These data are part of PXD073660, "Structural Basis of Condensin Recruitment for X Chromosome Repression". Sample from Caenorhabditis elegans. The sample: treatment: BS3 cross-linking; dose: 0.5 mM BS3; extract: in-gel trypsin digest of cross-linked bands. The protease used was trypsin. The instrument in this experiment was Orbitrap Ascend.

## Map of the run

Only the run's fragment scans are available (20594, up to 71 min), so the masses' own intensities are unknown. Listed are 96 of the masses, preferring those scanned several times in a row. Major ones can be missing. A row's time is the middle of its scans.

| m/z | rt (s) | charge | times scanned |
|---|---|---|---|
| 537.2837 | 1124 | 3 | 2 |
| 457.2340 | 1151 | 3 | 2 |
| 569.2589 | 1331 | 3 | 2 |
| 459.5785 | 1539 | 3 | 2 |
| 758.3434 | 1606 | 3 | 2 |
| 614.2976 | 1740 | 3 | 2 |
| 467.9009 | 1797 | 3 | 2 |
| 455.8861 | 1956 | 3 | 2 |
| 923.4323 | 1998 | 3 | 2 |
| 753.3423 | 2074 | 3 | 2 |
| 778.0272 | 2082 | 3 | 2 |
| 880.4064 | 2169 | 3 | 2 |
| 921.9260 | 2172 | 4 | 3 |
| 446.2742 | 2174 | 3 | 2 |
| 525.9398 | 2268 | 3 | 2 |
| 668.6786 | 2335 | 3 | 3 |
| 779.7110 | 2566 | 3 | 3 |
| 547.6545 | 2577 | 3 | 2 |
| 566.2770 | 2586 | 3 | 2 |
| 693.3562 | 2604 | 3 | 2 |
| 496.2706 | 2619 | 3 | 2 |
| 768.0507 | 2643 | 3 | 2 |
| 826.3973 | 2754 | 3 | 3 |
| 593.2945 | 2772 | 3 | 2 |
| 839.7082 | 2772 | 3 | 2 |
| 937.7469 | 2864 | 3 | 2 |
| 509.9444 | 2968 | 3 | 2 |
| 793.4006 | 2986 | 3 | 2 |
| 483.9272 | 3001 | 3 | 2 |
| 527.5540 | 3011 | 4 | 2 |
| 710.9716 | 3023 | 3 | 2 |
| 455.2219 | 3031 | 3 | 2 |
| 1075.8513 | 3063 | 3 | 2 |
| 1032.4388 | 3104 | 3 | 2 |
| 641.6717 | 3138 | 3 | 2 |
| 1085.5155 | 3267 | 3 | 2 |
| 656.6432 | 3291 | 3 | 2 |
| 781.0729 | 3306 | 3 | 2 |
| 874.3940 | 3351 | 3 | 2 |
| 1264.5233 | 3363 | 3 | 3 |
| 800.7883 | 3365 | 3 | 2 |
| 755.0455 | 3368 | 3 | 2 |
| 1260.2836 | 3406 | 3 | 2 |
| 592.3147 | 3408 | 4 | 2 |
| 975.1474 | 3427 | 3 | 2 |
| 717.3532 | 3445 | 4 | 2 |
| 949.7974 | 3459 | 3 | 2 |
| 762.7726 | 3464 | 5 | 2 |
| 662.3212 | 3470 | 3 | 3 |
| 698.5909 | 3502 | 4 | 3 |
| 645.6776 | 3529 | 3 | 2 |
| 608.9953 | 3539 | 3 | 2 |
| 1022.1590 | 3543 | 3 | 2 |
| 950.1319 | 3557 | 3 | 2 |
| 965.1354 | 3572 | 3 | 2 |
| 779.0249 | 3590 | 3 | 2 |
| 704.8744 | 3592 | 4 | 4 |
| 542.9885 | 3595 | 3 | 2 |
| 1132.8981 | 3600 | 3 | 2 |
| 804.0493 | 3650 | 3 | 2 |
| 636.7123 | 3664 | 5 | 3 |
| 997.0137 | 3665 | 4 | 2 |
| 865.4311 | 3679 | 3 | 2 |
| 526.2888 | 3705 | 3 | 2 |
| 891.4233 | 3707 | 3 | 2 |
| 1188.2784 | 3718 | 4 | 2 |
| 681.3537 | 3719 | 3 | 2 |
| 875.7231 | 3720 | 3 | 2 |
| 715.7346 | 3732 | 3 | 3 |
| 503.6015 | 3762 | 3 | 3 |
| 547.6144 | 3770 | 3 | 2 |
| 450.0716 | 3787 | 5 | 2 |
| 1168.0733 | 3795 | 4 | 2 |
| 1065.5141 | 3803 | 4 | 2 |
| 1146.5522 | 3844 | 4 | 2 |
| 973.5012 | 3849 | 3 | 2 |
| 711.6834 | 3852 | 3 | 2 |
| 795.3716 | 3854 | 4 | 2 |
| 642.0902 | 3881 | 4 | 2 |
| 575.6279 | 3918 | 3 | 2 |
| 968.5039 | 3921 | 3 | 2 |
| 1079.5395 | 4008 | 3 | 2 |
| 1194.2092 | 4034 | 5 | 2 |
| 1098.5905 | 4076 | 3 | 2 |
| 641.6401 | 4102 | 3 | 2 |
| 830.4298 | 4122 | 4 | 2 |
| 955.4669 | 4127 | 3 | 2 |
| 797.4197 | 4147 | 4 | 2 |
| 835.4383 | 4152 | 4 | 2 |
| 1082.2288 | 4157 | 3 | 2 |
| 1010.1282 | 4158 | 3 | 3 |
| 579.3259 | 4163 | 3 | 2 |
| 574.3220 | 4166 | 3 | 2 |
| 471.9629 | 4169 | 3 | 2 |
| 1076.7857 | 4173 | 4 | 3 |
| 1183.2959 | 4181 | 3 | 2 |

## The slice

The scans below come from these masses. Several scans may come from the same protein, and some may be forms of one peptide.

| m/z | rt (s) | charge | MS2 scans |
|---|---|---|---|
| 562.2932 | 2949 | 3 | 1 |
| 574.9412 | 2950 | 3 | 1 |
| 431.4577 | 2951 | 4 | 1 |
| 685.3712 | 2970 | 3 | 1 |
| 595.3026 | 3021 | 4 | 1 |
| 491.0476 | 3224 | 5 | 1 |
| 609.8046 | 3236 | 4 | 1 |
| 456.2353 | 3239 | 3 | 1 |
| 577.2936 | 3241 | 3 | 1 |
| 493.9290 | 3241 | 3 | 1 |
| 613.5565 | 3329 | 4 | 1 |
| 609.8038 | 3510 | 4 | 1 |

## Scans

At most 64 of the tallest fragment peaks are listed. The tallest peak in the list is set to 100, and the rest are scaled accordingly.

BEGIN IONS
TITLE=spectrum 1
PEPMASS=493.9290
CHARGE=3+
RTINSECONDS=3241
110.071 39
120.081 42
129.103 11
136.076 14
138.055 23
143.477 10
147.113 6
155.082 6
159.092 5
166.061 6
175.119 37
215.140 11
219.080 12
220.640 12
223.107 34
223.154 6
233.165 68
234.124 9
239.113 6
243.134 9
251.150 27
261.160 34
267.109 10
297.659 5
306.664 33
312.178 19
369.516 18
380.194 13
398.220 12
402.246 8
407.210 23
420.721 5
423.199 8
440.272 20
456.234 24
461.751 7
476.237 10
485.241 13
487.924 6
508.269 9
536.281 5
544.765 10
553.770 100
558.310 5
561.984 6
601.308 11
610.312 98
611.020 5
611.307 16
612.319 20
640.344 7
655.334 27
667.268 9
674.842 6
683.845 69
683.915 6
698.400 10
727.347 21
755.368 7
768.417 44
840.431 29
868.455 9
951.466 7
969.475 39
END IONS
Assignment: IFLHELDGDKHR
Probability: 99%
Annotated peaks:
553.770: y9^2+
610.312: y10^2+
683.845: y11^2+
233.165: a2
120.081: F immonium
969.475: y8
110.071: H immonium
175.119: y1
261.160: b2
306.664: y5^2+
840.431: y7
251.150: int LH
456.234: y11^3+
407.210: y10^3+
727.347: y6
440.272: y3
612.319: y5
312.178: y2
369.516: y9^3+
485.241: y8^2+
380.194: int LHE
220.640: y3^2+
398.220: int FLH
215.140: int EL-28
601.308: y10-18^2+
544.765: y9-18^2+
267.109: int HE
476.237: y8-18^2+
243.134: int EL
868.455: b7
640.344: b5
951.466: y8-18
674.842: y11-18^2+
223.154: int LH-28
487.924: precursor-18^3+
239.113: int HE-28
420.721: y7^2+
297.659: y5-18^2+

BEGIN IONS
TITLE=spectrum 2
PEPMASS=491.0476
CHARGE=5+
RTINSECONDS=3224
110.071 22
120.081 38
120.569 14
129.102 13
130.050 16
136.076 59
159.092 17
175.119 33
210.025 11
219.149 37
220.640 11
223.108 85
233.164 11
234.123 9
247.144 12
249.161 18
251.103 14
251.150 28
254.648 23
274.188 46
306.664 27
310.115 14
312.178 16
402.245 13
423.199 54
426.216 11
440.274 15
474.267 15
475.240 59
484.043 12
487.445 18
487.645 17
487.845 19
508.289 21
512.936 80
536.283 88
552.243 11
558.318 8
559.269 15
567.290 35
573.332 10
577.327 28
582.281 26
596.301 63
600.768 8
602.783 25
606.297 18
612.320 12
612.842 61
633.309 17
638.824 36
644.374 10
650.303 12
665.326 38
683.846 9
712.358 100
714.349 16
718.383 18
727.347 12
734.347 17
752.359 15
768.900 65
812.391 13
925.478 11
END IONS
Against scan 1, the neutral mass is about 971.44 Da heavier. Shared peaks include scan 1's y1, y2, y3, y3^2+, y5, y5^2+ and y6.
Assignment: IHGDLESYIFLH[+57.0215]ELDGDKHR
Probability: 50%
Also possible: IHGDLESYIFLHE[+57.0215]LDGDKHR [20%]
Annotated peaks (top candidate):
712.358: y11^2+
536.283: b5
223.108: int SY-28
512.936: y12^3+
768.900: y12^2+
596.301: y14^3+
136.076: Y immonium
475.240: y11^3+
423.199: b4
665.326: b6
120.081: F immonium
638.824: y10^2+
567.290: y13^3+
175.119: y1
251.150: b2
306.664: y5^2+
582.281: y9^2+
110.071: H immonium
508.289: a5
487.845: precursor-17^5+ 13C
487.445: precursor-18^5+
487.645: precursor-17^5+
312.178: y2
440.274: y3
752.359: b7
310.115: int HGD
251.103: int SY
727.347: y6
612.320: y5
426.216: y10^3+
552.243: int H[+57.0215]ELD
220.640: y3^2+

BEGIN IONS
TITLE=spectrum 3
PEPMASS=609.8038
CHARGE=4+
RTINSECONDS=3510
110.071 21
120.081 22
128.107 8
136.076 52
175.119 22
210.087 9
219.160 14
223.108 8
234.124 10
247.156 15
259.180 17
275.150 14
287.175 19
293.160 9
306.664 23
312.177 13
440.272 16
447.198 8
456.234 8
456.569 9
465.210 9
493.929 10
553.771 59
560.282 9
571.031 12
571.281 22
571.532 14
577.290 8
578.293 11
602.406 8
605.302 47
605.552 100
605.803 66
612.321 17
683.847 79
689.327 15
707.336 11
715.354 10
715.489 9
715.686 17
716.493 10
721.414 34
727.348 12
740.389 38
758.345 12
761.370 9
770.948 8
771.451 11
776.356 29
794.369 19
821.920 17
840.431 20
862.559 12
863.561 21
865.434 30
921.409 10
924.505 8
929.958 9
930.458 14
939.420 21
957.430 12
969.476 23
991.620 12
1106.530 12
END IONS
Against scan 1, the neutral mass is about 956.42 Da heavier. The peaks in common include scan 1's y5, y5^2+, y6, y7, y8, y9^2+, y11^2+ and y11^3+.
Assignment: [+42.0106]-IHGDLESYIFLHELDGDKHR
Probability: 70%
Annotated peaks:
605.552: precursor-17^4+
683.847: y11^2+
605.803: precursor-17^4+ 13C
553.771: y9^2+
136.076: Y immonium
605.302: precursor-18^4+
740.389: y12^2+
865.434: y14^2+
776.356: b7-18
969.476: y8
306.664: y5^2+
175.119: y1
571.281: y19^4+ 13C
120.081: F immonium
939.420: b8-18
110.071: H immonium
840.431: y7
794.369: b7
821.920: y13^2+
715.686: y18^3+ 13C
612.321: y5
440.272: y3
689.327: b6-18
930.458: y15^2+ 13C
571.532: y19^4+ 13C2
275.150: b2-18
312.177: y2
957.430: b8
571.031: y19^4+
727.348: y6
1106.530: y9
578.293: b5
707.336: b6
493.929: y12^3+
715.354: y18^3+
293.160: b2
456.569: y11^3+ 13C
929.958: y15^2+
560.282: b5-18
465.210: b4
128.107: a1
577.290: y14^3+
456.234: y11^3+
447.198: b4-18

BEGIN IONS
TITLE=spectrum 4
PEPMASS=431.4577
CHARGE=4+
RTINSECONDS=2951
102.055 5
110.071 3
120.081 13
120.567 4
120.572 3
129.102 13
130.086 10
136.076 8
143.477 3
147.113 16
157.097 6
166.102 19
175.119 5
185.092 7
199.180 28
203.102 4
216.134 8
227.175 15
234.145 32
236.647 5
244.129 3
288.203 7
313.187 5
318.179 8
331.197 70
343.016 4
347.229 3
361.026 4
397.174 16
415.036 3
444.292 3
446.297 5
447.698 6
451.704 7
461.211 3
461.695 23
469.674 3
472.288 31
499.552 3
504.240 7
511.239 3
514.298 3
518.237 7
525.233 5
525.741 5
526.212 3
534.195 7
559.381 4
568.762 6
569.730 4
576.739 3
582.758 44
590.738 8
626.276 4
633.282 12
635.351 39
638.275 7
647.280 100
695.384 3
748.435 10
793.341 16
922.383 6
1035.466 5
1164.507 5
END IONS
Assignment: ILGLNEDEIEEVPSK and a calcium ion in place of two protons (+37.947 Da), position not fixed by the fragments
Probability: 90%
Annotated peaks:
331.197: y3
234.145: y2
199.180: a2
166.102: y3^2+
147.113: y1
793.341: b7
227.175: b2
129.102: y1-18
130.086: y1-17
216.134: y2-18
922.383: b8
157.097: y3-18^2+
102.055: E immonium
313.187: y3-18
1035.466: b9
1164.507: b10

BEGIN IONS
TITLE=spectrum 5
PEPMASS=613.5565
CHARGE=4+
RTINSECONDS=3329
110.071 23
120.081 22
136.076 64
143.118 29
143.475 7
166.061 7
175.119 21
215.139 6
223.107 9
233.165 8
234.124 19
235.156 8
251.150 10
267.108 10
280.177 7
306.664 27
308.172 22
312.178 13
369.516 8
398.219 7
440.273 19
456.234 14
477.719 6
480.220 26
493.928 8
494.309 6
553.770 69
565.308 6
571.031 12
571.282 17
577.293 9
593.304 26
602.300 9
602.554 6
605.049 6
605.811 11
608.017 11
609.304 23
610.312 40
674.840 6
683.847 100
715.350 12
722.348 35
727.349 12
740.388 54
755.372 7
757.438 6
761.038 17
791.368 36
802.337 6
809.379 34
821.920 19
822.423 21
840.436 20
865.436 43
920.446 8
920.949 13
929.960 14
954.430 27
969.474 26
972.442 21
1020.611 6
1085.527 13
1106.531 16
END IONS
Compared with scan 1, this peptide measures about 971.43 Da heavier. Recurring here: scan 1's y6, y7, y8, y9^2+, y9^3+, y10^2+, y11^2+ and y11^3+.
Assignment: IHGD[+57.0215]LESYIFLHELDGDKHR
Probability: 60%
Also possible: IH[+57.0215]GDLESYIFLHELDGDKHR [15%]
Annotated peaks (top candidate):
683.847: y11^2+
553.770: y9^2+
136.076: Y immonium
740.388: y12^2+
865.436: y14^2+
610.312: y10^2+
791.368: b7-18
722.348: b6
809.379: b7
954.430: b8-18
306.664: y5^2+
593.304: b5
480.220: b4
969.474: y8
110.071: H immonium
609.304: precursor-17^4+
308.172: b3
120.081: F immonium
972.442: b8
822.423: y7-18
175.119: y1
840.436: y7
821.920: y13^2+
440.273: y3
1106.531: y9
929.960: y15^2+
456.234: y11^3+
312.178: y2
920.949: y15-18^2+
1085.527: b9
727.349: y6
715.350: y17^3+
251.150: b2
267.108: int HE
577.293: y14^3+
493.928: y12^3+
369.516: y9^3+
920.446: b15^2+
280.177: a3
398.219: int FLH
477.719: b8-18^2+
565.308: a5
674.840: y11-18^2+

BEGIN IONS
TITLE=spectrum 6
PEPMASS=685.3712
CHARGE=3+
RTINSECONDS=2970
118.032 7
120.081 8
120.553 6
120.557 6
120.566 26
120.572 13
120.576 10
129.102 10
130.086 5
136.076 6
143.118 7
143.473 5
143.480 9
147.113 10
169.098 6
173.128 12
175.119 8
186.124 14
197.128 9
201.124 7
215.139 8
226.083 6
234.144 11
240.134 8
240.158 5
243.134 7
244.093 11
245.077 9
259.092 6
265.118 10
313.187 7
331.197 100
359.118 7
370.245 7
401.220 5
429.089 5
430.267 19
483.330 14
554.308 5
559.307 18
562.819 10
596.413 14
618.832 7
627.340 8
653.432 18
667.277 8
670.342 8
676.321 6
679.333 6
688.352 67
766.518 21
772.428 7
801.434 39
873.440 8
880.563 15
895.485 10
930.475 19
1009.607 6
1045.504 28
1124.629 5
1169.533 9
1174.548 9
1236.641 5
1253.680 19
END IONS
Assignment: [+57.0215]-IAKILGLNEDEIEEVPSK
Probability: 50%
Also possible: IAK[+57.0215]ILGLNEDEIEEVPSK [25%]
Annotated peaks (top candidate):
331.197: y3
688.352: y6
801.434: y7
1045.504: y9
766.518: b7
930.475: y8
1253.680: b11
430.267: y4
559.307: y5
653.432: b6
880.563: b8
596.413: b5
483.330: b4
234.144: y2
244.093: int NE
147.113: y1
562.819: b10^2+
129.102: y1-18
197.128: int VP
245.077: int ED
1174.548: y10
627.340: b11^2+
670.342: y6-18
215.139: int EI-28
313.187: y3-18
143.118: a1
370.245: b3
359.118: int NED
243.134: int EI
618.832: b11-17^2+
1009.607: b9
226.083: int NE-18
259.092: int EE
1124.629: b10
554.308: b10-17^2+
401.220: y7^2+
1236.641: b11-17
130.086: y1-17

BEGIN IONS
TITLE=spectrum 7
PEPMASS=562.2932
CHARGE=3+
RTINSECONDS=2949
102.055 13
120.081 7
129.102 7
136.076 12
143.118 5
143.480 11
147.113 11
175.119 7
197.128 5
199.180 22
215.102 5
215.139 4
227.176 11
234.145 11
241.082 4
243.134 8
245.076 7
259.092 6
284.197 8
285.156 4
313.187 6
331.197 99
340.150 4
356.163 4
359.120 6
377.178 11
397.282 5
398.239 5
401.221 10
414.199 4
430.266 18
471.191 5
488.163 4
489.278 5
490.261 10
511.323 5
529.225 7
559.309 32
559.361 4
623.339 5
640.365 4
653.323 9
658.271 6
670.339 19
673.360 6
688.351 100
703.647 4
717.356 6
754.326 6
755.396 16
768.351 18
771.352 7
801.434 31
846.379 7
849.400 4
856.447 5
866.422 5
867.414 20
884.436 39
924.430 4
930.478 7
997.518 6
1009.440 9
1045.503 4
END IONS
Relative to scan 4, this peptide measures about 37.94 Da lighter. Shared peaks include that scan's b2, y1, y2 and y3. Moved by the same mass: that scan's b7 to 755.396, b8 to 884.436, b9 to 997.518.
Assignment: ILGLNEDEIEEVPSK
Probability: 99%
Annotated peaks:
688.351: y6
331.197: y3
884.436: b8
559.309: y5
801.434: y7
199.180: a2
867.414: b8-17
670.339: y6-18
430.266: y4
755.396: b7
102.055: E immonium
227.176: b2
234.145: y2
147.113: y1
401.221: y7^2+
284.197: b3
243.134: int EI
930.478: y8
245.076: int ED
129.102: y1-18
259.092: int EE
997.518: b9
313.187: y3-18
359.120: int NED
197.128: int VP
398.239: int LGLN
866.422: b8-18
397.282: b4
511.323: b5
623.339: b6-17
640.365: b6
414.199: int GLNE
1045.503: y9
241.082: int EE-18
215.139: int EI-28
285.156: int GLN
488.163: int NEDE

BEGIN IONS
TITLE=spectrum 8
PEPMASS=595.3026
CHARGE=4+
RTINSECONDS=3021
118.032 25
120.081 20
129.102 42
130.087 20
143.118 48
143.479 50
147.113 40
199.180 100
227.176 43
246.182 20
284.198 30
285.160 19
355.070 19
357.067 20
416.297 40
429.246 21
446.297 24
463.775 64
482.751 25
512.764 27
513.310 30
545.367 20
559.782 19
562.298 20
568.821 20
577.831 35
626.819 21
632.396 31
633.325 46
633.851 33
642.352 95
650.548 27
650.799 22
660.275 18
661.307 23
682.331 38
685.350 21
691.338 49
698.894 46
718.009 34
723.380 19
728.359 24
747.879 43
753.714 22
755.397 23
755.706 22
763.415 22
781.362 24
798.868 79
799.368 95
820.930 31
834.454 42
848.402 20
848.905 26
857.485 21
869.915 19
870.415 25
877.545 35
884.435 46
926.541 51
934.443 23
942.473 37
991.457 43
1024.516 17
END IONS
Compared with scan 7, the neutral mass is about 693.32 Da heavier. Recurring here: that scan's b2, b3, b7, b8 and y1. Moved by the same mass, divided by the ion's charge: that scan's y3 to 1024.516 (y8 here), y7^2+ to 747.879 (y12^2+ here).
Assignment: ILGLNEDEIEEVPS[+79.9663]KTDLRK
Probability: 65%
Also possible: ILGLNEDEIEEVPSKT[+79.9663]DLRK [30%]
Annotated peaks (top candidate):
199.180: a2
642.352: y11-98^2+
463.775: y8-98^2+
926.541: y8-98
691.338: y11^2+
884.435: b8
698.894: y12-98^2+
747.879: y12^2+
227.176: b2
991.457: y16^2+
129.102: y1-18
147.113: y1
416.297: y3
682.331: y11-18^2+
942.473: y16-98^2+
577.831: y10-98^2+
718.009: y18^3+
820.930: y14-98^2+
284.198: b3
513.310: y4-18
512.764: y8^2+
870.415: y14^2+ 13C
934.443: y15^2+
755.397: b7
661.307: y16^3+
763.415: y13-98^2+
755.706: y19^3+
626.819: y10^2+
562.298: y9^2+
130.087: y1-17
869.915: y14^2+
1024.516: y8

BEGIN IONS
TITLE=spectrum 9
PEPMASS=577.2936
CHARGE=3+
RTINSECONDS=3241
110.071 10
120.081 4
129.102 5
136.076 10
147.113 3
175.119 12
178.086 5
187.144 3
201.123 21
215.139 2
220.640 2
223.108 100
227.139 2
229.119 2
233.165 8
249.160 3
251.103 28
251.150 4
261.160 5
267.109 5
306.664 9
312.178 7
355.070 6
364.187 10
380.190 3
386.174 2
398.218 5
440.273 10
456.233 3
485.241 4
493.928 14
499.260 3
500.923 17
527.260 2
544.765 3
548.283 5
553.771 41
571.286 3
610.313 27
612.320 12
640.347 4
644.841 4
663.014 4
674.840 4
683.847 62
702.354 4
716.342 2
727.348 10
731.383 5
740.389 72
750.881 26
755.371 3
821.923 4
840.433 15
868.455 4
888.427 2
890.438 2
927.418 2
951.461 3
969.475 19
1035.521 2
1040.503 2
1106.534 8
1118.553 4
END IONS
Against scan 1, the neutral mass is about 250.09 Da heavier. The peaks in common include that scan's y6, y7, y8, y8^2+, y9^2+, y10^2+, y11^2+ and y11^3+. Shifted by that mass: that scan's b5 to 890.438 (b7 here), b7 to 1118.553 (b9 here).
Assignment: SYIFLHELDGDKHR
Probability: 99%
Annotated peaks:
223.108: a2
740.389: y12^2+
683.847: y11^2+
553.771: y9^2+
251.103: b2
610.313: y10^2+
201.123: int LD-28
969.475: y8
840.433: y7
493.928: y12^3+
175.119: y1
612.320: y5
727.348: y6
110.071: H immonium
364.187: b3
136.076: Y immonium
440.273: y3
306.664: y5^2+
233.165: int IF-28
1106.534: y9
312.178: y2
731.383: y12-18^2+
398.218: int FLH
548.283: y13^3+
267.109: int HE
261.160: int IF
251.150: int LH
120.081: F immonium
674.840: y11-18^2+
821.923: y13^2+
1118.553: b9
485.241: y8^2+
544.765: y9-18^2+
380.190: int LHE
571.286: precursor-18^3+
951.461: y8-18
456.233: y11^3+
527.260: int FLHE
890.438: b7
229.119: int LD
220.640: y3^2+

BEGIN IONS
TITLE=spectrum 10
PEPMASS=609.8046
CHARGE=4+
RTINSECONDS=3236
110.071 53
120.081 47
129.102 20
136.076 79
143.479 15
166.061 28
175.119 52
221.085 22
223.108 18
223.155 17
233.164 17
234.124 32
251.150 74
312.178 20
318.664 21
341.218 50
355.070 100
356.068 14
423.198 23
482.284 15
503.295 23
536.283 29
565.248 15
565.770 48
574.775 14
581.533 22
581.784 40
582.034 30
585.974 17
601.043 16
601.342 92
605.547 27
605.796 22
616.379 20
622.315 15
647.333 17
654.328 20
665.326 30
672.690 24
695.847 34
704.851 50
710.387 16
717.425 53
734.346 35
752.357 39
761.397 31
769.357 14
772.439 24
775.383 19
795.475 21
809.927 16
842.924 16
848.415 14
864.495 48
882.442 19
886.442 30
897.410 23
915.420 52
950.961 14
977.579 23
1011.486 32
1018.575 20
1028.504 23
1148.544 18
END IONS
Assignment: IHGDLESYIFLHELDGDK[+42.0106]HR
Probability: 90%
Annotated peaks:
136.076: Y immonium
251.150: b2
110.071: H immonium
915.420: b8
175.119: y1
704.851: y11^2+
565.770: y9-18^2+
120.081: F immonium
581.784: y19^4+ 13C
752.357: b7
734.346: b7-18
695.847: y11-18^2+
1011.486: y8
761.397: y12^2+
886.442: y14^2+
665.326: b6
582.034: y19^4+ 13C2
536.283: b5
605.547: precursor-17^4+
423.198: b4
1028.504: b9
897.410: b8-18
581.533: y19^4+
605.796: precursor-17^4+ 13C
318.664: y5-18^2+
654.328: y5
312.178: y2
882.442: y7
1148.544: y9
223.155: a2
842.924: y13^2+
622.315: y10-18^2+
482.284: y3
950.961: y15^2+
574.775: y9^2+
769.357: y6

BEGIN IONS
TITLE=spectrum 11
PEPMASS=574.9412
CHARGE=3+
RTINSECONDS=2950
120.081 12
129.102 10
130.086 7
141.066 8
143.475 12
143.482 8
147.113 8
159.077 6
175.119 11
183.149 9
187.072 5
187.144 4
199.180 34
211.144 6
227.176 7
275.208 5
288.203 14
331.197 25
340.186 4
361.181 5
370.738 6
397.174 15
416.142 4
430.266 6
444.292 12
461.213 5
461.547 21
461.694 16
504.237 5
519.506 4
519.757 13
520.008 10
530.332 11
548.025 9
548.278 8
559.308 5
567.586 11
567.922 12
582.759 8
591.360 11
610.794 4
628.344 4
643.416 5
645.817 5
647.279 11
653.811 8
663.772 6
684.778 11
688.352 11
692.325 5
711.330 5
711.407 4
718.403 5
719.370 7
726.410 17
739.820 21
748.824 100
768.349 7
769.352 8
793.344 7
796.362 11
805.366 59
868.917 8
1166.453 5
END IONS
Same neutral mass as scan 4, in a different charge state and at about the same time. The peaks in common include scan 4's b2, b7, y1 and y3.
Assignment: ILGLNEDEIEEVPSK + a calcium ion in place of two protons (+37.947 Da) (site open)
Probability: 90%
Annotated peaks:
748.824: y13^2+
805.366: y14^2+
199.180: a2
331.197: y3
739.820: y13-18^2+
688.352: y6
796.362: y14-18^2+
129.102: y1-18
147.113: y1
227.176: b2
793.344: b7
130.086: y1-17
430.266: y4
663.772: y11^2+
559.308: y5

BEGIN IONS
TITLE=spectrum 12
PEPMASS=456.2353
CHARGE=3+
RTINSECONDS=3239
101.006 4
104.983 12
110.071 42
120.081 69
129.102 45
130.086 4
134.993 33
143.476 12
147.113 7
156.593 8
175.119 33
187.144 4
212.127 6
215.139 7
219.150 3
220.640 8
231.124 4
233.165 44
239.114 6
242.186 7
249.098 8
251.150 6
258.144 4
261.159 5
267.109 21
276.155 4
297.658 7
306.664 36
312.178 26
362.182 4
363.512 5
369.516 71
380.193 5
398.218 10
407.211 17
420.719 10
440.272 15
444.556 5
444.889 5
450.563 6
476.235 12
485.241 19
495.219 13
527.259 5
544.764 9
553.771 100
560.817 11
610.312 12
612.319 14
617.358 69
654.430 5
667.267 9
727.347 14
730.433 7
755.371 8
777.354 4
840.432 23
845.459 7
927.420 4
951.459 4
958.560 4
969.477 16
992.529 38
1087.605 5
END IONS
Against scan 1, this peptide measures about 113.08 Da lighter. Shared peaks include scan 1's y7, y7^2+, y8, y8^2+, y9^2+, y9^3+, y10^2+ and y10^3+. Moved by the same mass: scan 1's b5 to 527.259 (b4 here), b7 to 755.371 (b6 here).
Assignment: FLHELDGDKHR
Probability: 99%
Annotated peaks:
553.771: y9^2+
369.516: y9^3+
120.081: F immonium
233.165: a2
110.071: H immonium
306.664: y5^2+
175.119: y1
312.178: y2
840.432: y7
267.109: int HE
485.241: y8^2+
407.211: y10^3+
969.477: y8
440.272: y3
727.347: y6
612.319: y5
495.219: int HELD
476.235: y8-18^2+
610.312: y10^2+
420.719: y7^2+
398.218: b3
544.764: y9-18^2+
249.098: int HE-18
156.593: y2^2+
755.371: b6
220.640: y3^2+
297.658: y5-18^2+
239.114: int HE-28
212.127: y3-17^2+
251.150: int LH
261.159: b2
527.259: b4
380.193: int LHE
927.420: b8
951.459: y8-18
362.182: int LHE-18

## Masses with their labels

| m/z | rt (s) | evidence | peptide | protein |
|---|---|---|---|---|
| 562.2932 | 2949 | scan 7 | ILGLNEDEIEEVPSK | capg-1 |
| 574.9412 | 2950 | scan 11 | ILGLNEDEIEEVPSK and a calcium ion in place of two protons (+37.947 Da), position not fixed by the fragments | capg-1 |
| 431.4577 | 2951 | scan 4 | ILGLNEDEIEEVPSK with a calcium ion in place of two protons (+37.947 Da); the site is not settled | capg-1 |
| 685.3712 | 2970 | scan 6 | [+57.0215]-IAKILGLNEDEIEEVPSK (only a guess) | capg-1, if the peptide is right |
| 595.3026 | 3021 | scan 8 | ILGLNEDEIEEVPS[+79.9663]KTDLRK (site uncertain) | capg-1 |
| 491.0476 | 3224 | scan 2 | IHGDLESYIFLH[+57.0215]ELDGDKHR (uncertain) | capg-1, if the peptide is right |
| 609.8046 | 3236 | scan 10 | IHGDLESYIFLHELDGDK[+42.0106]HR | capg-1 |
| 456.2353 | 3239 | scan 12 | FLHELDGDKHR | capg-1 |
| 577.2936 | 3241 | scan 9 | SYIFLHELDGDKHR | capg-1 |
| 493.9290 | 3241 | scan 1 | IFLHELDGDKHR | capg-1 |
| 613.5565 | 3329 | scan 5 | IHGD[+57.0215]LESYIFLHELDGDKHR (uncertain) | capg-1, if the peptide is right |
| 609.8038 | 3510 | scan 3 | [+42.0106]-IHGDLESYIFLHELDGDKHR (uncertain) | capg-1, if the peptide is right |

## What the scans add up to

- Scans 1, 4, 7, 8, 9, 10, 11 and 12: 6 peptides of Condensin complex subunit capg-1 (capg-1, G5EFJ4). These scans cover residues 992-1011 and 1025-1044 of its 1153 residues. Scans 2, 3, 5 and 6 may belong here too.